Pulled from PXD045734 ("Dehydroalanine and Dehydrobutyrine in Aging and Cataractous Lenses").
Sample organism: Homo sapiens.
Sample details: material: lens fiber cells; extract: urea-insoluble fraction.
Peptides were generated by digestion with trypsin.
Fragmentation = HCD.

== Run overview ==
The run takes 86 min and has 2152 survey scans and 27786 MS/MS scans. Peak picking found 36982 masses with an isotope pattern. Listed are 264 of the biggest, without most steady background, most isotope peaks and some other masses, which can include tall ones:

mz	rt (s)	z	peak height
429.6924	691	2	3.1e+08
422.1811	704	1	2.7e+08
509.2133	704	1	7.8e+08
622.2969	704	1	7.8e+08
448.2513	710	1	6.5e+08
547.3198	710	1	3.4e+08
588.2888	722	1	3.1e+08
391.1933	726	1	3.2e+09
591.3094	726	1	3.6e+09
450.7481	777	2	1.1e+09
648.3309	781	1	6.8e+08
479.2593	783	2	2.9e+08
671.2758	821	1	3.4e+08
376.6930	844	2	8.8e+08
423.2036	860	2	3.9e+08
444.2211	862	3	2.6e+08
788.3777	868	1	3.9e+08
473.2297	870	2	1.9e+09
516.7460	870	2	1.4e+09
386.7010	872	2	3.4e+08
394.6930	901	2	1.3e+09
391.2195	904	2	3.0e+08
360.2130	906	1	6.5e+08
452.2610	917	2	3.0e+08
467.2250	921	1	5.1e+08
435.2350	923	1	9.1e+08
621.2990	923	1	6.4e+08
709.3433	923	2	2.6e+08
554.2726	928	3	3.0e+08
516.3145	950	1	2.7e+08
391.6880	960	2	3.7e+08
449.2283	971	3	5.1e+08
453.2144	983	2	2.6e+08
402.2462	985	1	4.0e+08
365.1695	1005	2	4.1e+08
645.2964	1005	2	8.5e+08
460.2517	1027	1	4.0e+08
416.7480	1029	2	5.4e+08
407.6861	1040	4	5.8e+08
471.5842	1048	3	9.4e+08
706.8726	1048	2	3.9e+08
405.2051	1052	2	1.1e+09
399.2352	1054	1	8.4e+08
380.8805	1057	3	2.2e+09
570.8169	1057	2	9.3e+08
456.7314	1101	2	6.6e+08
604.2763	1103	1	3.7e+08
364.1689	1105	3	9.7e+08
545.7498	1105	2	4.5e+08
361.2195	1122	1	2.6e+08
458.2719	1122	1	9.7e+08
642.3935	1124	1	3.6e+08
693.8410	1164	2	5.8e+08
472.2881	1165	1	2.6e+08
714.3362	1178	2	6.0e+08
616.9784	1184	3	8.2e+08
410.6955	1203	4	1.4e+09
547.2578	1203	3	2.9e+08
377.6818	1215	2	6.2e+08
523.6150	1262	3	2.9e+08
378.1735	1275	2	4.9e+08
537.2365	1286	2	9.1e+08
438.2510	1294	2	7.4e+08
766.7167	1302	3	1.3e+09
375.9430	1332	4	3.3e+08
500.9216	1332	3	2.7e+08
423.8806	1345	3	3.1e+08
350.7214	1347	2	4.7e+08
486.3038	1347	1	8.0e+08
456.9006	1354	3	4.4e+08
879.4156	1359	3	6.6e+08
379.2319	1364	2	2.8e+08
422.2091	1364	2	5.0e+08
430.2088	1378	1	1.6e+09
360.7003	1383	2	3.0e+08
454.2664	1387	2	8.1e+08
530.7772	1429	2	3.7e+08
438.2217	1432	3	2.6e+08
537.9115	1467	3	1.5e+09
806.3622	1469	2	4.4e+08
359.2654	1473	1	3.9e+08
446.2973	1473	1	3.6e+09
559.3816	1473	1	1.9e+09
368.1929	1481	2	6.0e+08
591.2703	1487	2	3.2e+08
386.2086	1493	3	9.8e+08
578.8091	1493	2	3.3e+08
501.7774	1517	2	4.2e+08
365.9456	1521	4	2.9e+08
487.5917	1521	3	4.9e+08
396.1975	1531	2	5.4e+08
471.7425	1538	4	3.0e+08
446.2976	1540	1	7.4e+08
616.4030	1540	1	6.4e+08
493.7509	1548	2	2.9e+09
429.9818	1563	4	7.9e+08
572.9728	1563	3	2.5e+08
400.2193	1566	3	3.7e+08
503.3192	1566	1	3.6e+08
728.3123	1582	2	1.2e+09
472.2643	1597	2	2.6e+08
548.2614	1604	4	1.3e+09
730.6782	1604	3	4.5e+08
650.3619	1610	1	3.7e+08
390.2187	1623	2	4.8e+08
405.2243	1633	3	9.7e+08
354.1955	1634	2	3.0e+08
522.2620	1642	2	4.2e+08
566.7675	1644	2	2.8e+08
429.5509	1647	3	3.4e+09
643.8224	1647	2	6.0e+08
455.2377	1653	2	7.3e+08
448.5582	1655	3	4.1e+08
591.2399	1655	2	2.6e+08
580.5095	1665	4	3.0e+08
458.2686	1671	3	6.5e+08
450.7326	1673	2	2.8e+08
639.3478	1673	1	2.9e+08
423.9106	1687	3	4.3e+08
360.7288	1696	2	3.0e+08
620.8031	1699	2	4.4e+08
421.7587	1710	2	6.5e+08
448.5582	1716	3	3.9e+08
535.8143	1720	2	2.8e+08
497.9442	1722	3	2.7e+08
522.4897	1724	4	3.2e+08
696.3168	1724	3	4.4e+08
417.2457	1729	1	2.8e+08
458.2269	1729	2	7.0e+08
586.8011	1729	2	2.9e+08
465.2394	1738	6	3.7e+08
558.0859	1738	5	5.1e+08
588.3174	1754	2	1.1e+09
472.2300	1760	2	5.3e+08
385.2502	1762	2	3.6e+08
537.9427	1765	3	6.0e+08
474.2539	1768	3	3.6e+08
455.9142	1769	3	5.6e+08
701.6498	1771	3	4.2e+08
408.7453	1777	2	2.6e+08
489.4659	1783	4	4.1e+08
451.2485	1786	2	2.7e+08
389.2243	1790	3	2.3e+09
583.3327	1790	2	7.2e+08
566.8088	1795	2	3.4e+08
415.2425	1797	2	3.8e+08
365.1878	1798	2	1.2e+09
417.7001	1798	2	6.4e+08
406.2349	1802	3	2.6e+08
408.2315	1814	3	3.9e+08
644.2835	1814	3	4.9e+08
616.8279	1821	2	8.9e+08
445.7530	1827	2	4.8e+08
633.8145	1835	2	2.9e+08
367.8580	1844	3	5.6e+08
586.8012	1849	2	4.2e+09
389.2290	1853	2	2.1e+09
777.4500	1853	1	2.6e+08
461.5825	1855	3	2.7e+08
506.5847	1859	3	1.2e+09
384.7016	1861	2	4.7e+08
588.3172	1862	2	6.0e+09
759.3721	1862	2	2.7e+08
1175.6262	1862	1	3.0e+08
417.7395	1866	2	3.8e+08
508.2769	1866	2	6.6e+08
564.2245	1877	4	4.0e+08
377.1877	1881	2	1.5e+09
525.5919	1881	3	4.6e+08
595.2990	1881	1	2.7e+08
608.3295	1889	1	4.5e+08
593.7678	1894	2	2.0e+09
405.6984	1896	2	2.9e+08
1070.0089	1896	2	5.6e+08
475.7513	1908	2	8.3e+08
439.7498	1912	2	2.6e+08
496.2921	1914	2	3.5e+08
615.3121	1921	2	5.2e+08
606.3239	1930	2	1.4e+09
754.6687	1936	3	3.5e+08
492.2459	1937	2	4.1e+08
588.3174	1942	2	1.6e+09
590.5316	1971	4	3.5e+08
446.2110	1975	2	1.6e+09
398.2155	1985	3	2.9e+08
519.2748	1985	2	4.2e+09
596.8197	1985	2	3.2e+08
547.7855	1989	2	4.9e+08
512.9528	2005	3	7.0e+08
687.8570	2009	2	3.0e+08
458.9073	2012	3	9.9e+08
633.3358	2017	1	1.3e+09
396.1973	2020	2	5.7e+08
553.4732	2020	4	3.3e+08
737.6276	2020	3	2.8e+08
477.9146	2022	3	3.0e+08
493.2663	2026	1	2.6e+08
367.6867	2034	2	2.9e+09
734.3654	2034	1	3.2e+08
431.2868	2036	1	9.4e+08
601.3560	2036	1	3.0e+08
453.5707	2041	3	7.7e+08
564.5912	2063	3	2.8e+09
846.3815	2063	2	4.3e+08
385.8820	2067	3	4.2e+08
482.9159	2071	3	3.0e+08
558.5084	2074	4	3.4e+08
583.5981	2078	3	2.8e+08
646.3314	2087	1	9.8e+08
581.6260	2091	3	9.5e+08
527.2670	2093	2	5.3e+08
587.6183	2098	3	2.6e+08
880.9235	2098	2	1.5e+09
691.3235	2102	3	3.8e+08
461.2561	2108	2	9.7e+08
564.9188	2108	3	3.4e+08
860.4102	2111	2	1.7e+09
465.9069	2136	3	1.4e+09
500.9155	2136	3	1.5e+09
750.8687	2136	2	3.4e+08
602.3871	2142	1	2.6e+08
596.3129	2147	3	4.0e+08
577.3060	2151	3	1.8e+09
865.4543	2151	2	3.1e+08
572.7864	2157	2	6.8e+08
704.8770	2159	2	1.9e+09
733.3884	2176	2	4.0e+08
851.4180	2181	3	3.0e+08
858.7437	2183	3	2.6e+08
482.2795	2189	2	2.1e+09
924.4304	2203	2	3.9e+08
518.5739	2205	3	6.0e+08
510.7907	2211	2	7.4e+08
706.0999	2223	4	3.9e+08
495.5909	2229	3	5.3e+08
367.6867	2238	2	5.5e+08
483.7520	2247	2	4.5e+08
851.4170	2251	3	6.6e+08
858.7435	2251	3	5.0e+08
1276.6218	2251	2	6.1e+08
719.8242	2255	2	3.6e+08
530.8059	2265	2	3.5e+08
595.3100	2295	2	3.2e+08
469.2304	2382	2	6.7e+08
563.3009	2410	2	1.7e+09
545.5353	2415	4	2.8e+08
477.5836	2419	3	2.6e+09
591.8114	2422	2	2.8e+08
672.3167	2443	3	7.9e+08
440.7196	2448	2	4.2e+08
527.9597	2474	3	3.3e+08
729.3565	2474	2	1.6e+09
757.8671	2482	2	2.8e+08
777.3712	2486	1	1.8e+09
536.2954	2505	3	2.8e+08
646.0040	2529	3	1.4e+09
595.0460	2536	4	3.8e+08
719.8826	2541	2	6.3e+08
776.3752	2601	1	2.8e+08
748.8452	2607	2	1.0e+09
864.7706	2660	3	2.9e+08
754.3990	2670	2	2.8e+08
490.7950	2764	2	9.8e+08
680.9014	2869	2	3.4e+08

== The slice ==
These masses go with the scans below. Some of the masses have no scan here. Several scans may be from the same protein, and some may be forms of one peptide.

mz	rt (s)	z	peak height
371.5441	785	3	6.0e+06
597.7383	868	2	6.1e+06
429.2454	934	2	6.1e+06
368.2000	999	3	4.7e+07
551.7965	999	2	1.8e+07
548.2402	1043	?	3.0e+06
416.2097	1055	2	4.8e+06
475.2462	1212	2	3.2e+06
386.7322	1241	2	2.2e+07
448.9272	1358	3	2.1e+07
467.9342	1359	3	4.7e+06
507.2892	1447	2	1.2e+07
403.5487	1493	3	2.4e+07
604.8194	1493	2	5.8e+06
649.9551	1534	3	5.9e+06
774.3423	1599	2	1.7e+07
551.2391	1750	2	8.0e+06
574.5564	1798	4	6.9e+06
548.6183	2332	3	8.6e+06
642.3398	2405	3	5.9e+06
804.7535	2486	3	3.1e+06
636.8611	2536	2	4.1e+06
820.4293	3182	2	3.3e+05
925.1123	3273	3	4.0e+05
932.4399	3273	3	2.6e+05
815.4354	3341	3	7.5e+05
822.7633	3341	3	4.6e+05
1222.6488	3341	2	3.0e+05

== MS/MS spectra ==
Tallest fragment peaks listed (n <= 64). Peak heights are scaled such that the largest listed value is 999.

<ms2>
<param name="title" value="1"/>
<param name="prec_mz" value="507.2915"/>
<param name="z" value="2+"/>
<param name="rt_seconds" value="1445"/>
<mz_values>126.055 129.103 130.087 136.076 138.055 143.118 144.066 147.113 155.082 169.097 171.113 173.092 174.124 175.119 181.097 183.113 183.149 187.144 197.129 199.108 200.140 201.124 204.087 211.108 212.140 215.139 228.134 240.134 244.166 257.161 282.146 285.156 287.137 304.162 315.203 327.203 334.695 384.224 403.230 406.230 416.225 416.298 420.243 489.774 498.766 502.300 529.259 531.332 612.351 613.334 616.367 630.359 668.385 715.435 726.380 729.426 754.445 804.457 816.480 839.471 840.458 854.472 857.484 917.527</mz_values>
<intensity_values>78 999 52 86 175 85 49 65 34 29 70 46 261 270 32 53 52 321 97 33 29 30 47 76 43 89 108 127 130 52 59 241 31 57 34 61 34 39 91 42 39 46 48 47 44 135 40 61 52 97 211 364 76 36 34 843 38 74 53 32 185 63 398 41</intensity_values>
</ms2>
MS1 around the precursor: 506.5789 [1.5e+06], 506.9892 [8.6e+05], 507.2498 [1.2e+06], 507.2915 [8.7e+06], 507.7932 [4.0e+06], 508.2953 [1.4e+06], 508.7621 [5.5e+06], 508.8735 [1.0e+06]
Fragment assignments: y1 +R at 175.12; y2 +E at 304.16; y3 +V at 403.23; y4 +V at 502.30; y5 +Q at 630.36; y6 +V at 729.43; y7 +Q at 857.48; b2 +[+57.0215]-VQ at 285.16; b3 +V at 384.22; b7 at 839.47; y2-NH3 at 287.14; y5-H2O at 612.35; y5-NH3 at 613.33; y7-NH3 at 840.46; y7-H2O++ at 420.24; a1 at 129.10; a2 at 257.16; internal-QV-CO at 200.14; internal-QV at 228.13; internal-VQV at 327.20
Candidates, best first: {"[+57.0215]-VQVQVVER": "very likely"}
Source protein: Flotillin-1 (FLOT1, O75955)

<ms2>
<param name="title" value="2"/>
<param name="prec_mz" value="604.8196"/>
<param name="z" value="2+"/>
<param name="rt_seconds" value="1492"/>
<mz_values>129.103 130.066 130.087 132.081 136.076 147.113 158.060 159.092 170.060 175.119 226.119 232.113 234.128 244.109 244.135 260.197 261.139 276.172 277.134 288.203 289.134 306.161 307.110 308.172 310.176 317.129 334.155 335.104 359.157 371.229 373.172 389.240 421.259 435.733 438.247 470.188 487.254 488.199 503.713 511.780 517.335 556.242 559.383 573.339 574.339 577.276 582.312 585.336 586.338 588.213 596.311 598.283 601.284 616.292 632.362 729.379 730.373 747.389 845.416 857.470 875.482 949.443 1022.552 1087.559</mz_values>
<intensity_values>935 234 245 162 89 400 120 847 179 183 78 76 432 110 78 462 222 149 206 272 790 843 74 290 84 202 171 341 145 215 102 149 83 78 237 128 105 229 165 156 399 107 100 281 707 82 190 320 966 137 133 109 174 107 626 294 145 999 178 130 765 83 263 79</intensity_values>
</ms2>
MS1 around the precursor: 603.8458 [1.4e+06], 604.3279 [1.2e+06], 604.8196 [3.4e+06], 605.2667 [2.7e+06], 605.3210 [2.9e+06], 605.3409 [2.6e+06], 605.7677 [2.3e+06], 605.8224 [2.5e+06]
Fragment assignments: y1 +K at 147.11; y2 +I at 260.20; y3 +E at 389.24; y4 +K at 517.34; y5 +D at 632.36; y6 +N[+0.9840] at 747.39; y7 +K at 875.48; y7++ at 438.25; y8 +F at 1022.55; y8++ at 511.78; b2 +WF at 334.16; b4 +KN[+0.9840] at 577.28; b7 +DKE at 949.44; y1-H2O at 129.10; y1-NH3 at 130.09; y3-H2O at 371.23; y5-NH3++ at 308.17; y6-H2O at 729.38; y7-H2O at 857.47; a2 at 306.16; prec-NH3++ at 596.31; internal-FK at 276.17; internal-KN[+0.9840]D at 359.16; internal-DKE at 373.17; internal-KN[+0.9840]DK at 487.25; internal-N[+0.9840]DKE at 488.20; immonium W at 159.09
Candidates, best first: {"WFKN[+0.9840]DKEIK": "near certain"}
Source protein: Cell adhesion molecule 2 (CADM2, Q8N3J6)

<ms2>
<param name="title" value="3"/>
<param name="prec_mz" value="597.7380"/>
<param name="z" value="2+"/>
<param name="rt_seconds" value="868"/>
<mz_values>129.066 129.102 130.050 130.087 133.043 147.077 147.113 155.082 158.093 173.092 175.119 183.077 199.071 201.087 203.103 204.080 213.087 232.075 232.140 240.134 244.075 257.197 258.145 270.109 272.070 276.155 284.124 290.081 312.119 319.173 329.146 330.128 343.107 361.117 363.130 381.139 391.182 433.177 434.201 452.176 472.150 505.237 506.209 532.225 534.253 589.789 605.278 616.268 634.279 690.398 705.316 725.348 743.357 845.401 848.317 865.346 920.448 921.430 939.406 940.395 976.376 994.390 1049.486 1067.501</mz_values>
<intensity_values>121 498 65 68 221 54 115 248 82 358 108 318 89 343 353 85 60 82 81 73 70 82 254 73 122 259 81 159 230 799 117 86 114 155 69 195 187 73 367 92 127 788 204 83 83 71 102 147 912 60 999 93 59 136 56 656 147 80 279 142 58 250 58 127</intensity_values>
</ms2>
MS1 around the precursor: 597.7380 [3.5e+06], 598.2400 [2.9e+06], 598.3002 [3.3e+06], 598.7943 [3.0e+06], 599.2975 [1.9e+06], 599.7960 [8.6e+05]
Fragment assignments: y1 +R at 175.12; y2 +G at 232.14; y3 +S at 319.17; y4 +D at 434.20; y5 +A at 505.24; y6 +E at 634.28; y7 +A at 705.32; y8 +C[+57.0215] at 865.35; y8++ at 433.18; y9 +E at 994.39; b2 +EA at 201.09; b3 +E at 330.13; y1-NH3 at 158.09; y6-H2O at 616.27; y8-NH3 at 848.32; y9-H2O at 976.38; b2-H2O at 183.08; b3-H2O at 312.12; b4-H2O at 472.15; a2 at 173.09; internal-C[+57.0215]A-CO at 204.08; internal-C[+57.0215]A at 232.08; internal-EC[+57.0215]-H2O at 272.07; internal-EC[+57.0215] at 290.08; internal-AEC[+57.0215]-H2O at 343.11; internal-AEC[+57.0215] at 361.12; immonium C(cam) at 133.04
Candidates, best first: {"EAEC[+57.0215]AEADSGR": "near certain"}

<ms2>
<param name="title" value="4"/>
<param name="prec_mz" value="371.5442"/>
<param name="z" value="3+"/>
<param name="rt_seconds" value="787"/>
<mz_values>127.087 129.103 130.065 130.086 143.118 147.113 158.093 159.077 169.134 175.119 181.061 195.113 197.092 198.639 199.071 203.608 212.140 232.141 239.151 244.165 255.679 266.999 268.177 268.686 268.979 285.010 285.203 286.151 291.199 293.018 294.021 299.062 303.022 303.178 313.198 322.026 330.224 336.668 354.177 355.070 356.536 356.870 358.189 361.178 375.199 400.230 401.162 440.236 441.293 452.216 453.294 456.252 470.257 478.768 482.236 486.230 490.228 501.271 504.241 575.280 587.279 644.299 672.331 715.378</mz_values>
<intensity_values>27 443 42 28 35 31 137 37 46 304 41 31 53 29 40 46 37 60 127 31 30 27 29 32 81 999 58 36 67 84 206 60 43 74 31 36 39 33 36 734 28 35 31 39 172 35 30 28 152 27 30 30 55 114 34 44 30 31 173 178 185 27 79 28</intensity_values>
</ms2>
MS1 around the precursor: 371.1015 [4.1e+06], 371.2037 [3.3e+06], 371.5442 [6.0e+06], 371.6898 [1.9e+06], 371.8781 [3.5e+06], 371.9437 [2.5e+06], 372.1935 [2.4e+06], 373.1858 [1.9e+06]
Fragment assignments: y1 +R at 175.12; y3 +AE at 375.20; y4 +E at 504.24; y5 +A at 575.28; y6 +P at 672.33; y6++ at 336.67; y8++ +RK at 478.77; b2 +[+57.0215]-VR at 313.20; b3 +K at 441.29; y1-NH3 at 158.09; y2-H2O at 286.15; y4-H2O at 486.23; y8-NH3++ at 470.26; a1 at 129.10; a2 at 285.20; internal-RKPA at 453.29
Candidates, best first: {"[+57.0215]-VRKPAEAER": "likely"}
Source protein: Flotillin-1 (FLOT1, O75955), if the peptide is right

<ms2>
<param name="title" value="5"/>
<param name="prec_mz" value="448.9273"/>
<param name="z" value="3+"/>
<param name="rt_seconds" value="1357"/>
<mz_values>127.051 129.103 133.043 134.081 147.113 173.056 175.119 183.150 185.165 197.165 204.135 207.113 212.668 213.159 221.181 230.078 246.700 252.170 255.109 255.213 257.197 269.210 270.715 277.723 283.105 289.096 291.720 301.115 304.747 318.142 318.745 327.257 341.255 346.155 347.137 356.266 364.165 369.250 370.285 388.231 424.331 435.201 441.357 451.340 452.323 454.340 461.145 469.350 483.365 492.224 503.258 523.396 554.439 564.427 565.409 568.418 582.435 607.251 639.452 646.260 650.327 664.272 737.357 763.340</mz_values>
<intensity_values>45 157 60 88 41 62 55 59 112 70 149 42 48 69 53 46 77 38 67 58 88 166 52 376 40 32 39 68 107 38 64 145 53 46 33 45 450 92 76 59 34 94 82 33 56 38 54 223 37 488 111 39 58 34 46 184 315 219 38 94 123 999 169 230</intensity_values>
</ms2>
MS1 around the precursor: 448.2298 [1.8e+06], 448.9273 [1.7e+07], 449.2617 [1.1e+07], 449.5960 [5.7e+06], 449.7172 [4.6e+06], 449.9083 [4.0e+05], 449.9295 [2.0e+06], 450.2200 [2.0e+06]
Fragment assignments: y1 +K at 147.11; y2 +G at 204.14; y3 +C[+57.0215] at 364.17; y4 +A at 435.20; y5 +G at 492.22; y6 +D at 607.25; y7 +G at 664.27; y8 +V at 763.34; b2 +KK at 257.20; b2++ at 129.10; b3 +L at 370.29; b4 +V at 469.35; b5 +I at 582.44; b5++ at 291.72; b6++ +V at 341.26; y3-H2O at 346.16; y3-NH3 at 347.14; y7-H2O at 646.26; b4-H2O at 451.34; b4-NH3 at 452.32; b5-H2O at 564.43; b5-NH3 at 565.41; a4 at 441.36; a5 at 554.44; internal-GD at 173.06; internal-LV-CO at 185.17; internal-LV at 213.16; internal-GDG at 230.08; internal-GAC[+57.0215] at 289.10; internal-GDGA at 301.12; internal-VIVG at 369.25; internal-KLVI at 454.34; immonium C(cam) at 133.04
Candidates, best first: {"KKLVIVGDGAC[+57.0215]GK": "near certain"}
Source protein: Transforming protein RhoA (RHOA, P61586) (or a close relative)

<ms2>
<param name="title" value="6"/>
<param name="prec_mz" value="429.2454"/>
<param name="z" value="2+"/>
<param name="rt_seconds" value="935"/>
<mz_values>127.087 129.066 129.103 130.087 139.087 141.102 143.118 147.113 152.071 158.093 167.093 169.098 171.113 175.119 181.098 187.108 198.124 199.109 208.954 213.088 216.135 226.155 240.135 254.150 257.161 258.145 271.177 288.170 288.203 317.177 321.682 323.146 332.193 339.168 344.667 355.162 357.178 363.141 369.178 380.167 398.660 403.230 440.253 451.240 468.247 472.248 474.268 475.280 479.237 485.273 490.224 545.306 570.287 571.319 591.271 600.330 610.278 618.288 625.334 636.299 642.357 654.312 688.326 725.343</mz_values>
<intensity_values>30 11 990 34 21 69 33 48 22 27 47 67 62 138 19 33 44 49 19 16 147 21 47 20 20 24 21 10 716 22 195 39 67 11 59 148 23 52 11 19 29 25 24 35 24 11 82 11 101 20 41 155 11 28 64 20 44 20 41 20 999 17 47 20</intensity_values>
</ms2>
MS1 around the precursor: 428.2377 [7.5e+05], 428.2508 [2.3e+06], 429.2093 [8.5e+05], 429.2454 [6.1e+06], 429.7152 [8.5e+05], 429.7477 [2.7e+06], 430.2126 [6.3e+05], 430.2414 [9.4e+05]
Fragment assignments: y1 +R at 175.12; y2 +I at 288.20; y3 +D at 403.23; y4 +A at 474.27; y5 +A at 545.31; y6 +P at 642.36; y6++ at 321.68; b2 +SK at 216.14; b6 at 570.29; y1-NH3 at 158.09; y2-NH3 at 271.18; y6-NH3 at 625.33; b2-H2O at 198.12; b2-NH3 at 199.11; internal-PA-CO at 141.10; internal-PA at 169.10; internal-KP at 226.16; internal-PAA at 240.14; internal-PAAD at 355.16; internal-PAADI at 468.25
Candidates, best first: {"SKPAADIR": "near certain"}
Source protein: Cell adhesion molecule 2 (CADM2, Q8N3J6)

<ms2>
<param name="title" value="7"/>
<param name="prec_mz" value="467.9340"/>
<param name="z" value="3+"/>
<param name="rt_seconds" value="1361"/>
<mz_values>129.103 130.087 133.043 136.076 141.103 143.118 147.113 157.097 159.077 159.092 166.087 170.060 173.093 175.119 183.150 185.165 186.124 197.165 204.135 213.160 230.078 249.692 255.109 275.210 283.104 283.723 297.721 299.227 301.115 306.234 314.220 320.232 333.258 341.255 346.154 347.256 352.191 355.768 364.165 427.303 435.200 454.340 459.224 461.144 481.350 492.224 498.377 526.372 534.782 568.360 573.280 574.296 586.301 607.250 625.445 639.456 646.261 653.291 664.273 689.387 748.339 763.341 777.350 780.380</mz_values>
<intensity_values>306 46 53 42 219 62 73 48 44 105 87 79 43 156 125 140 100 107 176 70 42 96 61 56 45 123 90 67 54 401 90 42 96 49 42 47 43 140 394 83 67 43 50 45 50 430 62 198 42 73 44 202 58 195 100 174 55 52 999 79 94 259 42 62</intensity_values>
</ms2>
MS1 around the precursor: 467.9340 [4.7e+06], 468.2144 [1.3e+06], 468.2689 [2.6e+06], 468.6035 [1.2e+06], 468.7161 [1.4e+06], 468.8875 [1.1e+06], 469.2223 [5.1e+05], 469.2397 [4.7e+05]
Relative to scan 5, the neutral mass is about 57.02 Da heavier. Shared peaks include that scan's y1, y2, y3, y4, y5, y6, y7 and y8. Shifted by that mass, divided by the ion's charge: that scan's b2 to 314.22, b3 to 427.30, b4 to 526.37, b5 to 639.46, b5++ to 320.23.
Fragment assignments: y1 +K at 147.11; y2 +G at 204.14; y3 +C[+57.0215] at 364.17; y4 +A at 435.20; y5 +G at 492.22; y6 +D at 607.25; y7 +G at 664.27; y8 +V at 763.34; b1 +[+57.0215]-K at 186.12; b2 +K at 314.22; b3 +L at 427.30; b4 +V at 526.37; b5 +I at 639.46; b5++ at 320.23; y1-H2O at 129.10; y1-NH3 at 130.09; y3-H2O at 346.15; y7-H2O at 646.26; a4 at 498.38; internal-VG at 157.10; internal-LV-CO at 185.17; internal-LV at 213.16; internal-GDG at 230.08; internal-GDGA at 301.12; internal-KLV at 341.26; internal-KLVI at 454.34; immonium C(cam) at 133.04
Candidates, best first: {"[+57.0215]-KKLVIVGDGAC[+57.0215]GK": "likely", "KK[+57.0215]LVIVGDGAC[+57.0215]GK": "long shot"}
Source protein: Transforming protein RhoA (RHOA, P61586) (or a close relative)

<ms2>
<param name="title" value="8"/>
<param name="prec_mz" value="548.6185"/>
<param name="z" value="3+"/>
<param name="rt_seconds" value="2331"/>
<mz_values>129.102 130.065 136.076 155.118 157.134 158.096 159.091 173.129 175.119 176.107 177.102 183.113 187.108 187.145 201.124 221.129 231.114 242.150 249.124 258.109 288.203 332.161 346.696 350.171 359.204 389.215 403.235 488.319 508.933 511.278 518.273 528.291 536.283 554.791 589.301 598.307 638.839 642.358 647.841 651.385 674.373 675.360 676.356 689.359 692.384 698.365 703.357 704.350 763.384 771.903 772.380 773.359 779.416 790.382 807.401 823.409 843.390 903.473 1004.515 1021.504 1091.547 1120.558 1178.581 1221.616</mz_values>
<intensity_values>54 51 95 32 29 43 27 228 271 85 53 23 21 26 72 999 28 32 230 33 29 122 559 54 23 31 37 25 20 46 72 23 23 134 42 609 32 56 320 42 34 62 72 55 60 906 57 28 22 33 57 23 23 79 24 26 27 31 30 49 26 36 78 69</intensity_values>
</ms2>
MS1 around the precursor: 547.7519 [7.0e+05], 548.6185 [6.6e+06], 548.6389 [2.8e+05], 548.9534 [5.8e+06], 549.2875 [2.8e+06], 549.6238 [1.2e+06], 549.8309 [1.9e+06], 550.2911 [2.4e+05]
Fragment assignments: y1 +R at 175.12; y3 +VD at 389.22; y5 +FR at 692.38; y5++ at 346.70; y8++ +TLD at 511.28; y9++ +S at 554.79; y10++ +S at 598.31; y11++ +V at 647.84; y12++ +T at 698.37; y13++ +F at 771.90; b2 +TF at 249.12; b3 +T at 350.17; y4-NH3 at 528.29; y5-H2O at 674.37; y5-NH3 at 675.36; y6-NH3 at 790.38; y7-NH3 at 903.47; y8-NH3 at 1004.52; y9-NH3 at 1091.55; y10-NH3 at 1178.58; y10-H2O++ at 589.30; y11-H2O++ at 638.84; y12-H2O++ at 689.36; y13-NH3++ at 763.38; b2-H2O at 231.11; b3-H2O at 332.16; a2 at 221.13; internal-TV-CO at 173.13; internal-TV-H2O at 183.11; internal-VS at 187.11; internal-TV at 201.12; internal-DFRV at 518.27
Candidates, best first: {"TFTVSSTLDFRVDR": "near certain"}
Source protein: Cell adhesion molecule 2 (CADM2, Q8N3J6)

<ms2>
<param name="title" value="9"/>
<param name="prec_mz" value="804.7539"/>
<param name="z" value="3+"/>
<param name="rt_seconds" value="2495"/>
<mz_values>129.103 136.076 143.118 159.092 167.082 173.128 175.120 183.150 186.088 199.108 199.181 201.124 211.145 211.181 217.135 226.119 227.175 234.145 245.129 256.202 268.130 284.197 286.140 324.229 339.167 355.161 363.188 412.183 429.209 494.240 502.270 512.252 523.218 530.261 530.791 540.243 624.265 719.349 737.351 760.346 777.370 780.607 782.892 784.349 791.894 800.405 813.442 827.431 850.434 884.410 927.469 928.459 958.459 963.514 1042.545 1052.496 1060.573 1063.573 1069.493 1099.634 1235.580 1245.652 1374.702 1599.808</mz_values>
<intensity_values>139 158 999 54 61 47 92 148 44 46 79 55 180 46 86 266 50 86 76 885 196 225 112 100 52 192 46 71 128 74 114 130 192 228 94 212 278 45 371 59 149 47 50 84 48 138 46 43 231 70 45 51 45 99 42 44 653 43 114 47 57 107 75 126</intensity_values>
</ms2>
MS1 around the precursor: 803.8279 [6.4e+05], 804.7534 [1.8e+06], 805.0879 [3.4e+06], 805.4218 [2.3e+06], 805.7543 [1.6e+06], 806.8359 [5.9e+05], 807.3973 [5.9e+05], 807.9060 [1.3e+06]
Fragment assignments: y2 +SK at 234.15; y3 +E at 363.19; y4 +C[+57.0215] at 523.22; y5 +T at 624.27; y6 +L at 737.35; y7 +I at 850.43; y8 +L at 963.51; y9 +P at 1060.57; y9++ at 530.79; y11 +GQ at 1245.65; y12 +E at 1374.70; y14 +PQ at 1599.81; y14++ at 800.41; b2 +[+57.0215]-II at 284.20; y1-H2O at 129.10; y14-NH3++ at 791.89; a1 at 143.12; a2 at 256.20; internal-IP-CO at 183.15; internal-GQ at 186.09; internal-TP at 199.11; internal-LI-CO at 199.18; internal-IP at 211.15; internal-PF-CO at 217.14; internal-PQ at 226.12; internal-LI at 227.18; internal-PF at 245.13; internal-PST-H2O at 268.13; internal-PST at 286.14; internal-PLI at 324.23; internal-PQE at 355.16; internal-PQEG at 412.18; internal-PSTPF at 530.26; internal-PQEGQ at 540.24
Candidates, best first: {"[+57.0215]-IIPSTPFPQEGQPLILTC[+57.0215]ESK": "toss-up"}
Source protein: Cell adhesion molecule 2 (CADM2, Q8N3J6), if the peptide is right

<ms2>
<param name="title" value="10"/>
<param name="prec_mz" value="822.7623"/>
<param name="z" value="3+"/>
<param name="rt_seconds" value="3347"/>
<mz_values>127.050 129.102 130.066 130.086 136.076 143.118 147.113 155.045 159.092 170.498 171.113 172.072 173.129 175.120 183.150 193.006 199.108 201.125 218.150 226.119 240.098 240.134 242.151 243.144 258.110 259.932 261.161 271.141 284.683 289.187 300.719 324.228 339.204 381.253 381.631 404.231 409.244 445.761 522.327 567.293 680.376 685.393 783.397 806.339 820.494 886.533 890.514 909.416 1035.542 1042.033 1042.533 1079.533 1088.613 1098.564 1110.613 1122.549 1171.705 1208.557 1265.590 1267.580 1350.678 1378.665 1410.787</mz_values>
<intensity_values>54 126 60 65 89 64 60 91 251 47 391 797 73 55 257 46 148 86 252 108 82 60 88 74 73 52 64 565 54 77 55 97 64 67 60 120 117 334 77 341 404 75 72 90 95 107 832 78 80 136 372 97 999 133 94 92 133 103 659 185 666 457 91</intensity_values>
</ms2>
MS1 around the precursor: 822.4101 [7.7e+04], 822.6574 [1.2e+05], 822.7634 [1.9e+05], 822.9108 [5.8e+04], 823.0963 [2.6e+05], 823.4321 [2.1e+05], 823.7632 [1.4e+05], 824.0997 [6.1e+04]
Fragment assignments: y1 +K at 147.11; y2 +A at 218.15; y3 +W at 404.23; y4 +Y at 567.29; y5 +I at 680.38; y7 +PI at 890.51; y7++ at 445.76; y9 +PT at 1088.61; y18++ at 1042.03; y19++ +L at 1098.56; b2 +GN at 172.07; b3 +V at 271.14; b11 at 1208.56; b12 +G at 1265.59; b13 +L at 1378.67; y1-H2O at 129.10; y1-NH3 at 130.09; y2-NH3 at 201.13; b2-NH3 at 155.05; a3 at 243.14; a13 at 1350.68; internal-GL-CO at 143.12; internal-GL at 171.11; internal-PT at 199.11; internal-AEG-H2O at 240.10; internal-AEG at 258.11; internal-PII at 324.23; internal-LPTP at 409.24; internal-PTPII at 522.33; internal-PTPIIY at 685.39; immonium Y at 136.08; immonium W at 159.09
Candidates, best first: {"GNVLSLEC[+57.0215]IAEGLPTPIIYWAK, carrying a sodium ion in place of a proton (+21.982 Da) at an undetermined site": "very likely"}
Source protein: Neuronal cell adhesion molecule (NRCAM, Q92823)

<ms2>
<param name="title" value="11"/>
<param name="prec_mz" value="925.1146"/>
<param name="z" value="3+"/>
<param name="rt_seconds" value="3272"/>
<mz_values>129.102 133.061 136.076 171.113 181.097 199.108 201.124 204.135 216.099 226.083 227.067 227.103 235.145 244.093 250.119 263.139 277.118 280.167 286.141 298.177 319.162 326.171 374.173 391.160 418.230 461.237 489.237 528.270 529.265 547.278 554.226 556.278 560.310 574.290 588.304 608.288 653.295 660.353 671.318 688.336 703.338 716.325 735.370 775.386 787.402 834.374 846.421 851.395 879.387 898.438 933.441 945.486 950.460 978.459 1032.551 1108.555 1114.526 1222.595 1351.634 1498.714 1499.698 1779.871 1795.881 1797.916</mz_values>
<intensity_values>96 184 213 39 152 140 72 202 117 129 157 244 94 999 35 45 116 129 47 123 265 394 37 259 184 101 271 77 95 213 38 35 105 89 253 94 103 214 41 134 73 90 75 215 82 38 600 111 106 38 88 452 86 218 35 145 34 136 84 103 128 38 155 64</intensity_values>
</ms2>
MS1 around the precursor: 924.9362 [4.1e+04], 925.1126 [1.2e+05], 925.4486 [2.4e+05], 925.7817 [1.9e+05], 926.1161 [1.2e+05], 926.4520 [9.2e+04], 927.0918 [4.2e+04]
Fragment assignments: y2 +GK at 204.14; y3 +D at 319.16; y4 +V at 418.23; y5 +E at 547.28; y6 +I at 660.35; y7 +D at 775.39; y8 +A at 846.42; y9 +V at 945.49; y10 +Y at 1108.56; y11 +N at 1222.60; y12 +E at 1351.63; y13 +F at 1498.71; y16 +PTV at 1795.88; y16++ at 898.44; b2 +DQ at 244.09; b3 +F at 391.16; b6 +PEV at 716.33; b7 +Y at 879.39; b8 +V at 978.46; y1-H2O at 129.10; y5-H2O at 529.27; b2-H2O at 226.08; b2-NH3 at 227.07; a2 at 216.10; a6 at 688.34; a7 at 851.40; a8 at 950.46; internal-VA at 171.11; internal-PT-H2O at 181.10; internal-PT at 199.11; internal-TV at 201.12; internal-PE at 227.10; internal-VY-CO at 235.15; internal-VY at 263.14; internal-FE at 277.12; internal-VPT-H2O at 280.17; internal-VAD at 286.14; internal-VPT at 298.18; internal-PEV at 326.17; internal-FPE at 374.17; internal-YVPT at 461.24; internal-PEVY at 489.24; internal-FENY at 554.23; internal-PTVFE at 574.29; internal-PEVYV at 588.30; immonium Y at 136.08
Candidates, best first: {"DQFPEVYVPTVFENYVADIEVDGK": "near certain"}
Source protein: Transforming protein RhoA (RHOA, P61586)

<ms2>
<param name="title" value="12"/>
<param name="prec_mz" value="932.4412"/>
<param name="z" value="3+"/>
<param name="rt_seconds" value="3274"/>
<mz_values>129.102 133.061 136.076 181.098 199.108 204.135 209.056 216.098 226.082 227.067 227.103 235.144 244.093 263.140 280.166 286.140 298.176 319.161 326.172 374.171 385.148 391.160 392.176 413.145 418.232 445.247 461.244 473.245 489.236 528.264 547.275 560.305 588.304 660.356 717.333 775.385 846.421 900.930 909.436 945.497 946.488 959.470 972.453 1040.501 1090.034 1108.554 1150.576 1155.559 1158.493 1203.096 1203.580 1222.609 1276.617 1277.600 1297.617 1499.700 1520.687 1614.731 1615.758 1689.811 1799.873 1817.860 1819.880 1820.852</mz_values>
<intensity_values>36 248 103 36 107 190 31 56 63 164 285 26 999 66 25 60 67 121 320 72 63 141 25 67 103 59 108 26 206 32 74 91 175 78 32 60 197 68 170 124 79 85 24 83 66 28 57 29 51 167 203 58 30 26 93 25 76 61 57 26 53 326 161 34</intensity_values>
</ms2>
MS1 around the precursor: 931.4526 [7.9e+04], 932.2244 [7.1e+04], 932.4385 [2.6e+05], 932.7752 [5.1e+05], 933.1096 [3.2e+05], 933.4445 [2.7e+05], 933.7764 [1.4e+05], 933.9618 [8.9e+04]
Compared with scan 11, the neutral mass is about 21.98 Da heavier. The peaks in common include that scan's y4, y5, y6, y7, y8, y9, y10 and y11. Shifted by that mass, divided by the ion's charge: that scan's y13 to 1520.69, y16 to 1817.86, y16++ to 909.44.
Fragment assignments: y2 +GK at 204.14; y3 +D at 319.16; y4 +V at 418.23; y5 +E at 547.28; y6 +I at 660.36; y7 +D at 775.39; y8 +A at 846.42; y9 +V at 945.50; y9++ at 473.25; y10 +Y at 1108.55; y11 +N at 1222.61; y13 +FE[+21.9819] at 1520.69; y16 +PTV at 1817.86; y16++ at 909.44; y18++ +YV at 1040.50; y19++ +V at 1090.03; y21++ +PE at 1203.10; y22++ +F at 1276.62; b2 +DQ at 244.09; b3 +F at 391.16; y1-H2O at 129.10; y16-H2O at 1799.87; y16-NH3++ at 900.93; b2-H2O at 226.08; b2-NH3 at 227.07; a2 at 216.10; internal-PT-H2O at 181.10; internal-PT at 199.11; internal-PE at 227.10; internal-VY-CO at 235.14; internal-VY at 263.14; internal-VPT-H2O at 280.17; internal-VAD at 286.14; internal-VPT at 298.18; internal-PEV at 326.17; internal-FPE at 374.17; internal-FE[+21.9819]N at 413.15; internal-PTVF at 445.25; internal-PEVY at 489.24; internal-PEVYV at 588.30; immonium Y at 136.08
Candidates, best first: {"DQFPEVYVPTVFENYVADIEVDGK with a sodium ion in place of a proton (+21.982 Da) (unlocalised)": "very likely"}
Source protein: Transforming protein RhoA (RHOA, P61586)

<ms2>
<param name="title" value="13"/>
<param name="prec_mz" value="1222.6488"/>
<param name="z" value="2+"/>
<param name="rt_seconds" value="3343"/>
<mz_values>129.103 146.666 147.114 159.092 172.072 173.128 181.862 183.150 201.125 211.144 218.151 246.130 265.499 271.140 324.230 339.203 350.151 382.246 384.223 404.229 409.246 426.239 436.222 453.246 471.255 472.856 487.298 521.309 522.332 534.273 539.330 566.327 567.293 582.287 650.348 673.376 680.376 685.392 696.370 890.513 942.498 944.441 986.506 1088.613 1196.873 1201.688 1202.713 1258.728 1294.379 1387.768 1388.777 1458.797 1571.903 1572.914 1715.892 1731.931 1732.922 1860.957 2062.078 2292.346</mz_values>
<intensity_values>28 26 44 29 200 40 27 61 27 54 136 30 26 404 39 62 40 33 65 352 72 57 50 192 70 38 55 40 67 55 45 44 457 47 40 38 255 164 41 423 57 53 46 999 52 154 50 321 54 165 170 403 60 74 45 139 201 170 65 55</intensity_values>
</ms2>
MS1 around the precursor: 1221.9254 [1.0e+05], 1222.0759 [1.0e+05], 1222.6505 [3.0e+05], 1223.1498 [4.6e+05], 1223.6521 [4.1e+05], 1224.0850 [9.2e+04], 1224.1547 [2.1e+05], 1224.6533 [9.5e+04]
Relative to scan 10, this peptide measures about 21.98 Da lighter. The peaks in common include that scan's b3, y1, y2, y3, y4, y5, y7 and y9.
Fragment assignments: y1 +K at 147.11; y2 +A at 218.15; y3 +W at 404.23; y4 +Y at 567.29; y5 +I at 680.38; y7 +PI at 890.51; y9 +PT at 1088.61; y10 +L at 1201.69; y11 +G at 1258.73; y12 +E at 1387.77; y13 +A at 1458.80; y14 +I at 1571.90; y15 +C[+57.0215] at 1731.93; y16 +E at 1860.96; b2 +GN at 172.07; b3 +V at 271.14; b4 +L at 384.22; b5 +S at 471.26; b9 at 986.51; y1-H2O at 129.10; y2-NH3 at 201.13; b5-H2O at 453.25; b6-H2O at 566.33; internal-LP-CO at 183.15; internal-LP at 211.14; internal-PII at 324.23; internal-YW at 350.15; internal-LPTP at 409.25; internal-PTPII at 522.33; internal-IYWA at 534.27; internal-PIIYW at 673.38; internal-PTPIIY at 685.39; immonium W at 159.09; y12 isotope at 1388.78; y14 isotope at 1572.91; y15 isotope at 1732.92
Candidates, best first: {"GNVLSLEC[+57.0215]IAEGLPTPIIYWAK": "near certain"}
Source protein: Neuronal cell adhesion molecule (NRCAM, Q92823)

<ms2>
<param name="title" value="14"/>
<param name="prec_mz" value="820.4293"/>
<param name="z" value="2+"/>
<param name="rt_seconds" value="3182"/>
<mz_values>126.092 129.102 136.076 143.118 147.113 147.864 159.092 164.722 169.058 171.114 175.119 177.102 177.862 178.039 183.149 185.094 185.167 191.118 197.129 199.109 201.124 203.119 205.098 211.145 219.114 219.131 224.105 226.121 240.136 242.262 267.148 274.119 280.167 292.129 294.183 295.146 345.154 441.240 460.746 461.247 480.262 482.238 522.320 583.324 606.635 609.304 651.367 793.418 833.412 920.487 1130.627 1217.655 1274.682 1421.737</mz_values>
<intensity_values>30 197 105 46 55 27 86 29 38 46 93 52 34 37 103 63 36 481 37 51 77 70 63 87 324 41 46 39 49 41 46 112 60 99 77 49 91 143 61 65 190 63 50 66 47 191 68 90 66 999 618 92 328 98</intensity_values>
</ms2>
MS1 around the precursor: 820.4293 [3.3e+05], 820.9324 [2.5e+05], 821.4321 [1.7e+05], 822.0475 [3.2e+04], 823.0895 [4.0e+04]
Fragment assignments: y1 +K at 147.11; y2 +F at 294.18; y3 +W at 480.26; y4 +E at 609.30; y7 +PTI at 920.49; y7++ at 460.75; y9 +PL at 1130.63; y10 +S at 1217.66; y11 +G at 1274.68; y12 +F at 1421.74; b2 +AF at 219.11; y1-H2O at 129.10; a2 at 191.12; internal-PT-CO at 171.11; internal-FG-CO at 177.10; internal-PL-CO at 183.15; internal-SP at 185.09; internal-PT at 199.11; internal-FG at 205.10; internal-PL at 211.15; internal-FF-CO at 267.15; internal-FGS-H2O at 274.12; internal-FGS at 292.13; internal-FF at 295.15; immonium W at 159.09; y7++ isotope at 461.25
Candidates, best first: {"AFFGSPLPTIEWFK": "near certain"}
Source protein: Neuronal cell adhesion molecule (NRCAM, Q92823)

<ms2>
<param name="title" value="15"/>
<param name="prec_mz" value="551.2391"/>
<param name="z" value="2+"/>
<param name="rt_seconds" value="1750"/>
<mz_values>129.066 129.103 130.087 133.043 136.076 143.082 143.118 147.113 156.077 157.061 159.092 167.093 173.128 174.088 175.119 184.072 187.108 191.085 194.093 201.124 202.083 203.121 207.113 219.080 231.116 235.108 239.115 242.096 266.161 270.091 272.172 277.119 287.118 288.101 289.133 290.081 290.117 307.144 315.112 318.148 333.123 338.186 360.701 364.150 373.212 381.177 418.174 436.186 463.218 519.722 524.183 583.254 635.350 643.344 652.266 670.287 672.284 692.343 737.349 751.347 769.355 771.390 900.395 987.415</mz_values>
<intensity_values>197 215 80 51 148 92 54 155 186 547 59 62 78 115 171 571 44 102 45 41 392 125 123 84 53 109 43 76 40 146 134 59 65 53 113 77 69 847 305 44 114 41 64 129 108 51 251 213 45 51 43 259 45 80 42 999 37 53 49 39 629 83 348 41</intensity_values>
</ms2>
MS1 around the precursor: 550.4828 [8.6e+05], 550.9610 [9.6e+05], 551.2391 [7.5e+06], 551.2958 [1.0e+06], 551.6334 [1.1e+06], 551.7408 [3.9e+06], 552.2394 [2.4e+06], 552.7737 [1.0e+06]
Fragment assignments: y1 +K at 147.11; y2 +C[+57.0215] at 307.14; y3 +E at 436.19; y4 +F at 583.25; y5 +S at 670.29; y6 +V at 769.36; y7 +M at 900.40; b2 +[+57.0215]-GS at 202.08; b3 +M at 333.12; y1-H2O at 129.10; y1-NH3 at 130.09; y2-H2O at 289.13; y2-NH3 at 290.12; y3-H2O at 418.17; y6-H2O at 751.35; b2-H2O at 184.07; b3-H2O at 315.11; a2 at 174.09; internal-VS at 187.11; internal-SM-CO at 191.09; internal-MV-CO at 203.12; internal-SF-CO at 207.11; internal-SM at 219.08; internal-MV at 231.12; internal-SF at 235.11; internal-FE at 277.12; internal-EC[+57.0215] at 290.08; internal-SMV at 318.15; internal-SFE at 364.15; internal-VSFE at 463.22; internal-SFEC[+57.0215] at 524.18; immonium C(cam) at 133.04
Candidates, best first: {"[+57.0215]-GSMVSFEC[+57.0215]K": "likely"}
Source protein: Neuronal cell adhesion molecule (NRCAM, Q92823), if the peptide is right

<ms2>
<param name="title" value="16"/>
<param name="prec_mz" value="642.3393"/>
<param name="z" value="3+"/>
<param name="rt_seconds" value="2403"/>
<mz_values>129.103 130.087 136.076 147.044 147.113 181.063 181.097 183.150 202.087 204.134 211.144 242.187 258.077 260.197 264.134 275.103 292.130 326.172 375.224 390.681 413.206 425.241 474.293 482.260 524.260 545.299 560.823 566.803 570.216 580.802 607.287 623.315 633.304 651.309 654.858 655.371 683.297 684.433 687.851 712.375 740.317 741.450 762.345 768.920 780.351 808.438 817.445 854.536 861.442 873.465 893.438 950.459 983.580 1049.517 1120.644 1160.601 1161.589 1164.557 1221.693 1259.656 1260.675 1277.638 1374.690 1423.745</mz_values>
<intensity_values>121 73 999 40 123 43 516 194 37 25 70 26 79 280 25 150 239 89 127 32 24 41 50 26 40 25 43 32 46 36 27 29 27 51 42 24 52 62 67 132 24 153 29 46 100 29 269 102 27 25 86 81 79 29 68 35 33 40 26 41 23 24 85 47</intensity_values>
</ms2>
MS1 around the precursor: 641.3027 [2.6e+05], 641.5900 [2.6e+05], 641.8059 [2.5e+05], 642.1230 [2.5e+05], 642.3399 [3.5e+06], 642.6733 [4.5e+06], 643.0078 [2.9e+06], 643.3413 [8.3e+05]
Fragment assignments: y1 +K at 147.11; y2 +L at 260.20; y3 +D at 375.22; y4 +V at 474.29; y6 +PL at 684.43; y7 +G at 741.45; y8 +L at 854.54; y9 +E at 983.58; y10 +H at 1120.64; y10++ at 560.82; y11 +T at 1221.69; y12++ +S at 654.86; y13 +N[+0.9840] at 1423.75; y13++ at 712.38; y14++ +I at 768.92; y15++ +P at 817.45; y15+++ at 545.30; b2 +YQ at 292.13; y1-H2O at 129.10; y1-NH3 at 130.09; y2-H2O at 242.19; y15-H2O++ at 808.44; b2-NH3 at 275.10; a2 at 264.13; internal-PI-CO at 183.15; internal-PI at 211.14; internal-PIN[+0.9840] at 326.17; internal-PIN[+0.9840]S at 413.21; internal-PLVD at 425.24; internal-PIN[+0.9840]STH at 651.31; immonium Y at 136.08
Candidates, best first: {"YQPIN[+0.9840]STHELGPLVDLK": "near certain"}
Source protein: Neuronal cell adhesion molecule (NRCAM, Q92823)

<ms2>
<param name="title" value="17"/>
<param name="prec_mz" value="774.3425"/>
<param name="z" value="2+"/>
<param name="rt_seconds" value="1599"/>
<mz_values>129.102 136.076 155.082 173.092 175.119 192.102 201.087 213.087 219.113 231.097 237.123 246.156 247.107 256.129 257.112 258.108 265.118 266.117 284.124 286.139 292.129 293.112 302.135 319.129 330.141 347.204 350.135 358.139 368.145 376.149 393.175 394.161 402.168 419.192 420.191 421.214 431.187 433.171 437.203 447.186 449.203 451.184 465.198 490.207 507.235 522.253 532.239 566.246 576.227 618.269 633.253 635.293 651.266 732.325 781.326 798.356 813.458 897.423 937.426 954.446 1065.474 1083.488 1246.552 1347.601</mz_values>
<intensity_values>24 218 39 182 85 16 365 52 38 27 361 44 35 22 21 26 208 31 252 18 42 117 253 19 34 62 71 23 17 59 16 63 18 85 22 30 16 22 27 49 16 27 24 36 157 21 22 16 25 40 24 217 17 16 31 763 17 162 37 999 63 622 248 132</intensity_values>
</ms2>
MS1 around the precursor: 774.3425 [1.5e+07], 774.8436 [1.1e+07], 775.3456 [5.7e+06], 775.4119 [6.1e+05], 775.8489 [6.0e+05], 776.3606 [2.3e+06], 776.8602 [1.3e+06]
Fragment assignments: y1 +R at 175.12; y2 +A at 246.16; y3 +T at 347.20; y4 +C[+57.0215] at 507.24; y5 +Q at 635.29; y6 +Y at 798.36; y7 +V at 897.42; y8 +G at 954.45; y9 +E at 1083.49; y10 +Y at 1246.55; y11 +T at 1347.60; b2 +AE at 201.09; b3 +T at 302.14; b4 +Y at 465.20; b6 +EG at 651.27; y4-NH3 at 490.21; y5-NH3 at 618.27; y6-NH3 at 781.33; y8-NH3 at 937.43; y9-H2O at 1065.47; b3-H2O at 284.12; b4-H2O at 447.19; b5-H2O at 576.23; b6-H2O at 633.25; b7-H2O at 732.33; a2 at 173.09; a4 at 437.20; internal-ET-H2O at 213.09; internal-ET at 231.10; internal-TY-CO at 237.12; internal-TY-H2O at 247.11; internal-TY at 265.12; internal-EGV at 286.14; internal-YQ at 292.13; internal-YE at 293.11; internal-YEG at 350.14; internal-ETY-H2O at 376.15; internal-ETY at 394.16; internal-YEGV at 449.20; internal-TYEG at 451.18; immonium Y at 136.08
Candidates, best first: {"AETYEGVYQC[+57.0215]TAR": "near certain"}
Source protein: Neuronal cell adhesion molecule (NRCAM, Q92823)

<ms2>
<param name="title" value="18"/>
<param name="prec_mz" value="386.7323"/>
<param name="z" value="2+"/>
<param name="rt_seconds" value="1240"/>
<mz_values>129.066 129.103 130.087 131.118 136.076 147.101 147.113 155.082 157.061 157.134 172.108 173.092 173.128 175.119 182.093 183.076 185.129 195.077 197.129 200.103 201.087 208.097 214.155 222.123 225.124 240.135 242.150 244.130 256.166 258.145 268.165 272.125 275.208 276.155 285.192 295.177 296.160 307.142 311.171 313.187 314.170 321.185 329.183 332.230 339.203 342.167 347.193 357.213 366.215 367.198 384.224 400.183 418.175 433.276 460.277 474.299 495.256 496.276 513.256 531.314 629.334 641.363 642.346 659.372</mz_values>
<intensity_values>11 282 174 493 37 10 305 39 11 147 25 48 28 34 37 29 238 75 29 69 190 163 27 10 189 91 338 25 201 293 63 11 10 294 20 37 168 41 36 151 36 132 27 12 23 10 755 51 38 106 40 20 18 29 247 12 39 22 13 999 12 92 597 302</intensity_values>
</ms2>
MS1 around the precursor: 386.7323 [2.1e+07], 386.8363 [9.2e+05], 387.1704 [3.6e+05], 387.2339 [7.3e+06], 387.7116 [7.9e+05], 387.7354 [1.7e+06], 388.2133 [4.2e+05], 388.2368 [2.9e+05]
Fragment assignments: y1 +K at 147.11; y2 +E at 276.16; y3 +A at 347.19; y4 +I at 460.28; y5 +A at 531.31; y6 +Q at 659.37; b2 +LQ at 242.15; b3 +A at 313.19; y1-H2O at 129.10; y1-NH3 at 130.09; y2-H2O at 258.15; y3-H2O at 329.18; y6-H2O at 641.36; y6-NH3 at 642.35; y6-H2O++ at 321.19; b2-NH3 at 225.12; b3-H2O at 295.18; b3-NH3 at 296.16; a2 at 214.16; a3 at 285.19; internal-AI-CO at 157.13; internal-QA-CO at 172.11; internal-AE-CO at 173.09; internal-AE-H2O at 183.08; internal-AI at 185.13; internal-QA at 200.10; internal-AE at 201.09; internal-AIA at 256.17; internal-IAE at 314.17; internal-QAIA at 384.22
Candidates, best first: {"LQAIAEK": "near certain"}
Source protein: Paralemmin-1 (PALM, O75781) (or a close relative)

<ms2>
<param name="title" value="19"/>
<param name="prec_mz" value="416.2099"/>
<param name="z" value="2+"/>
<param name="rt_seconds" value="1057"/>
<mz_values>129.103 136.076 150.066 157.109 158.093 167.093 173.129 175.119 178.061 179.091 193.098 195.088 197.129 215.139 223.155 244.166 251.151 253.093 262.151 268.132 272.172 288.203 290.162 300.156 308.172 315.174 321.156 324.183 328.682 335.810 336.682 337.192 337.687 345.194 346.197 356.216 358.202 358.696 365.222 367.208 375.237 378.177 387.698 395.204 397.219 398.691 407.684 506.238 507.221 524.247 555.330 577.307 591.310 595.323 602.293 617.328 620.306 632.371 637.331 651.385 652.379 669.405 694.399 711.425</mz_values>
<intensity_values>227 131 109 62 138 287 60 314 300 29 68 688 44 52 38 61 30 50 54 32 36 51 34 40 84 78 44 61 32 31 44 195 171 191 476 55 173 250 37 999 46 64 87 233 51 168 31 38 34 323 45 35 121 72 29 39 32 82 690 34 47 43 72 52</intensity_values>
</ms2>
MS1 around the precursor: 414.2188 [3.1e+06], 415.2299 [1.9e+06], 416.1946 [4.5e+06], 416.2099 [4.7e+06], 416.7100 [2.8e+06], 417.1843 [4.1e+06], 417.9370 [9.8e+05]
Fragment assignments: y1 +R at 175.12; y3 +GY at 395.20; y4 +Q[+0.9840] at 524.25; y5 +L at 637.33; y6++ +H at 387.70; b2 +GH at 195.09; b3 +L at 308.17; y1-H2O at 157.11; y1-NH3 at 158.09; y2-NH3 at 321.16; y3-NH3 at 378.18; y4-H2O at 506.24; y4-NH3 at 507.22; y5-NH3 at 620.31; b3-H2O at 290.16; a2 at 167.09; internal-LQ[+0.9840]G at 300.16; immonium Y at 136.08
Candidates, best first: {"GHLQ[+0.9840]GYR": "near certain"}
Source protein: Neuronal cell adhesion molecule (NRCAM, Q92823)

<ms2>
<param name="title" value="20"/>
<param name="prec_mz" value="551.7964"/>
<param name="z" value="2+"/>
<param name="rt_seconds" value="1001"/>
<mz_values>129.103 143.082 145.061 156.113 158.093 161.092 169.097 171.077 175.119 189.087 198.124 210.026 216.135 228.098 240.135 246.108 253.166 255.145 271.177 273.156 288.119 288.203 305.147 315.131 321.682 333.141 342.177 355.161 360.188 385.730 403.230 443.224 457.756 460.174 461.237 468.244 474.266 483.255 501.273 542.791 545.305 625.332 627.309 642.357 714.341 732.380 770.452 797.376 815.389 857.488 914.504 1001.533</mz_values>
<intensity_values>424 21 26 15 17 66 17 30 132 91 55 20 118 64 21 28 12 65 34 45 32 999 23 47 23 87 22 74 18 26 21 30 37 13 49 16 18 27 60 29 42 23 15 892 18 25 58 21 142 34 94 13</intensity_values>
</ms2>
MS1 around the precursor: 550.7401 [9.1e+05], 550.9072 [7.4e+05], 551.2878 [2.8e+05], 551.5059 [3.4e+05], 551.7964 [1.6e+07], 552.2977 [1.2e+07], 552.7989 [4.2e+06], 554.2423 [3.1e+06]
Compared with scan 6, this peptide measures about 245.10 Da heavier. Shared peaks include that scan's y1, y2, y3, y4, y5, y6 and y6++. Moved by the same mass: that scan's b2 to 461.24 (b5 here), b6 to 815.39 (b9 here).
Fragment assignments: y1 +R at 175.12; y2 +I at 288.20; y3 +D at 403.23; y4 +A at 474.27; y5 +A at 545.31; y5++ at 273.16; y6 +P at 642.36; y6++ at 321.68; y7 +K at 770.45; y7++ at 385.73; y8 +S at 857.49; y9 +G at 914.50; y9++ at 457.76; y10 +S at 1001.53; y10++ at 501.27; b2 +TS at 189.09; b3 +G at 246.11; b4 +S at 333.14; b5 +K at 461.24; b9 at 815.39; y1-NH3 at 158.09; y2-NH3 at 271.18; y6-NH3 at 625.33; b2-H2O at 171.08; b3-H2O at 228.10; b4-H2O at 315.13; b5-H2O at 443.22; b9-H2O at 797.38; a2 at 161.09; a4 at 305.15; prec-H2O++ at 542.79; internal-AA at 143.08; internal-SG at 145.06; internal-PA at 169.10; internal-SK-H2O at 198.12; internal-SK at 216.14; internal-PAA at 240.14; internal-PAAD at 355.16; internal-SGSK at 360.19; internal-PAADI at 468.24
Candidates, best first: {"TSGSKPAADIR": "near certain"}
Source protein: Cell adhesion molecule 2 (CADM2, Q8N3J6)

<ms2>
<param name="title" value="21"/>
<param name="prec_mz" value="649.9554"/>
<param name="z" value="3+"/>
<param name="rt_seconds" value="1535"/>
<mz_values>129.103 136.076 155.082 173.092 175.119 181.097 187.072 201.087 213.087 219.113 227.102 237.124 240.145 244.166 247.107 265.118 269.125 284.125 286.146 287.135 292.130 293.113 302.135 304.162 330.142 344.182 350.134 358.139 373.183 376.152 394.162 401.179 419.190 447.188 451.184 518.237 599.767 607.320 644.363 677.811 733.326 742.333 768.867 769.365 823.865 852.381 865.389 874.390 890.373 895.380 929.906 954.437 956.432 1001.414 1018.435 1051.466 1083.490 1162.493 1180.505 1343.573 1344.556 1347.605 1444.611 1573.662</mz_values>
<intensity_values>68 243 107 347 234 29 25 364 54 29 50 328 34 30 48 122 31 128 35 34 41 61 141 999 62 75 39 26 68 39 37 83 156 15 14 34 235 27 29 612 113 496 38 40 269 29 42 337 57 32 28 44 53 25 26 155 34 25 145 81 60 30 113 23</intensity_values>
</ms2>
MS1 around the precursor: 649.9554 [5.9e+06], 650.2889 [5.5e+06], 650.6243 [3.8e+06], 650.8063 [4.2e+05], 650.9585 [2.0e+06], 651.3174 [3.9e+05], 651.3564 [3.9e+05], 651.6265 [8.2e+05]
Compared with scan 17, the neutral mass is about 400.17 Da heavier. Shared peaks include that scan's b2, b3 and y1.
Fragment assignments: y1 +R at 175.12; y2 +E at 304.16; y3 +N[+0.9840] at 419.19; y8++ at 518.24; y9++ +Y at 599.77; y11++ +GV at 677.81; y12++ +E at 742.33; y13++ +Y at 823.87; y14++ +T at 874.39; b2 +AE at 201.09; b3 +T at 302.14; y2-NH3 at 287.14; y3-H2O at 401.18; y7-NH3 at 890.37; y8-NH3 at 1018.44; y12-H2O++ at 733.33; y14-H2O++ at 865.39; y15-H2O++ at 929.91; b3-H2O at 284.13; b4-H2O at 447.19; b8-H2O at 895.38; a2 at 173.09; internal-EG at 187.07; internal-TY-CO at 237.12; internal-TY-H2O at 247.11; internal-TY at 265.12; internal-YQ at 292.13; internal-YE at 293.11; internal-YEG at 350.13; internal-ETY-H2O at 376.15; internal-ETY at 394.16; internal-TYEG at 451.18; immonium Y at 136.08
Candidates, best first: {"AETYEGVYQC[+57.0215]TARN[+0.9840]ER": "near certain"}
Source protein: Neuronal cell adhesion molecule (NRCAM, Q92823)

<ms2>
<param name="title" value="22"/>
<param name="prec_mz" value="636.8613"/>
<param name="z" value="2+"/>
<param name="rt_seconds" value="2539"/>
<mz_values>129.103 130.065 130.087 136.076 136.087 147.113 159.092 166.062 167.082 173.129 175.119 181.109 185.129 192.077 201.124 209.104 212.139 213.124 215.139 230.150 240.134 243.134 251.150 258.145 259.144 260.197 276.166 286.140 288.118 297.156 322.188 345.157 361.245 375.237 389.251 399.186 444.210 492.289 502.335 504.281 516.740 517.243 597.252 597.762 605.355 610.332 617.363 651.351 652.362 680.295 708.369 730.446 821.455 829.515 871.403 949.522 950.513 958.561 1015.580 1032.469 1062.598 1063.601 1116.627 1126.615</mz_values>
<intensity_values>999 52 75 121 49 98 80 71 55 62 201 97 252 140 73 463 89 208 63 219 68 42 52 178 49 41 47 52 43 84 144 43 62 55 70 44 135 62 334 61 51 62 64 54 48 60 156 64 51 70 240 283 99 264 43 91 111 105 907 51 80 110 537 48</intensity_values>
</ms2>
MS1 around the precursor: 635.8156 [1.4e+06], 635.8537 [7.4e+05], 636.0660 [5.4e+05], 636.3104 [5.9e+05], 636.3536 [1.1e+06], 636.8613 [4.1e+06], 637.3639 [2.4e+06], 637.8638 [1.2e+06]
Fragment assignments: y1 +R at 175.12; y2 +T at 276.17; y3 +L at 389.25; y4 +I at 502.34; y5 +D at 617.36; y6 +L at 730.45; y7 +V at 829.52; y8 +E at 958.56; y9 +G at 1015.58; y10 +T at 1116.63; b2 +[+57.0215]-VT at 258.15; b4 +GE at 444.21; y2-NH3 at 259.14; b2-H2O at 240.13; b3-H2O at 297.16; a1 at 129.10; a2 at 230.15; internal-LT at 215.14; internal-GEV at 286.14; internal-TGE at 288.12
Candidates, best first: {"[+57.0215]-VTGEVLDILTR": "very likely"}
Source protein: Flotillin-1 (FLOT1, O75955)

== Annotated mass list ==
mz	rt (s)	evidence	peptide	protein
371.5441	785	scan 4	[+57.0215]-VRKPAEAER (uncertain)	FLOT1, if the peptide is right
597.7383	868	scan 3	EAEC[+57.0215]AEADSGR	-
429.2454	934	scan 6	SKPAADIR	CADM2
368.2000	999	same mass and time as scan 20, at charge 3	TSGSKPAADIR	CADM2
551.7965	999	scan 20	TSGSKPAADIR	CADM2
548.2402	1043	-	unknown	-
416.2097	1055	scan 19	GHLQ[+0.9840]GYR	NRCAM
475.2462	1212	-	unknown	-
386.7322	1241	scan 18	LQAIAEK	PALM (or a close relative)
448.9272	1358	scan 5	KKLVIVGDGAC[+57.0215]GK	RHOA (or a close relative)
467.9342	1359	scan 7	[+57.0215]-KKLVIVGDGAC[+57.0215]GK (site uncertain)	RHOA (or a close relative)
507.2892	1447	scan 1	[+57.0215]-VQVQVVER	FLOT1
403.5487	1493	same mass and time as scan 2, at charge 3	WFKN[+0.9840]DKEIK	CADM2
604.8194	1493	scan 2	WFKN[+0.9840]DKEIK	CADM2
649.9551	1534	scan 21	AETYEGVYQC[+57.0215]TARN[+0.9840]ER	NRCAM
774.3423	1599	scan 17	AETYEGVYQC[+57.0215]TAR	NRCAM
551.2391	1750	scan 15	[+57.0215]-GSMVSFEC[+57.0215]K (uncertain)	NRCAM, if the peptide is right
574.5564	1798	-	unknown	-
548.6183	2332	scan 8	TFTVSSTLDFRVDR	CADM2
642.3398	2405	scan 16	YQPIN[+0.9840]STHELGPLVDLK	NRCAM
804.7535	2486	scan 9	[+57.0215]-IIPSTPFPQEGQPLILTC[+57.0215]ESK (uncertain)	CADM2, if the peptide is right
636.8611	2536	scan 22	[+57.0215]-VTGEVLDILTR	FLOT1
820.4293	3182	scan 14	AFFGSPLPTIEWFK	NRCAM
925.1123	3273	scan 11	DQFPEVYVPTVFENYVADIEVDGK	RHOA
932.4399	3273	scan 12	DQFPEVYVPTVFENYVADIEVDGK with a sodium ion in place of a proton (+21.982 Da) (unlocalised)	RHOA
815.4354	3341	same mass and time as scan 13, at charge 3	GNVLSLEC[+57.0215]IAEGLPTPIIYWAK	NRCAM
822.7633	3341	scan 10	GNVLSLEC[+57.0215]IAEGLPTPIIYWAK, carrying a sodium ion in place of a proton (+21.982 Da) at an undetermined site	NRCAM
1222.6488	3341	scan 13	GNVLSLEC[+57.0215]IAEGLPTPIIYWAK	NRCAM

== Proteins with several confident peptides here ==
- Scans 1 and 22: 2 peptides of Flotillin-1 (FLOT1, O75955). These scans cover residues 254-261 and 393-403 of its 427 residues. Scan 4 may belong here too.
- Scans 2, 6, 8 and 20: 4 peptides of Cell adhesion molecule 2 (CADM2, Q8N3J6). These scans cover residues 148-167 and 181-194 of its 435 residues. Scan 9 may belong here too.
- Scans 5, 7, 11 and 12: 2 peptides of Transforming protein RhoA (RHOA, P61586). These scans cover residues 6-18 and 28-51 of its 193 residues. 1 of the peptides could also come from a close relative.
- Scans 10, 13, 14, 16, 17, 19 and 21: 6 peptides of Neuronal cell adhesion molecule (NRCAM, Q92823). These scans cover residues 114-129, 285-306, 477-490, 876-882 and 989-1005 of its 1304 residues. Scan 15 may belong here too.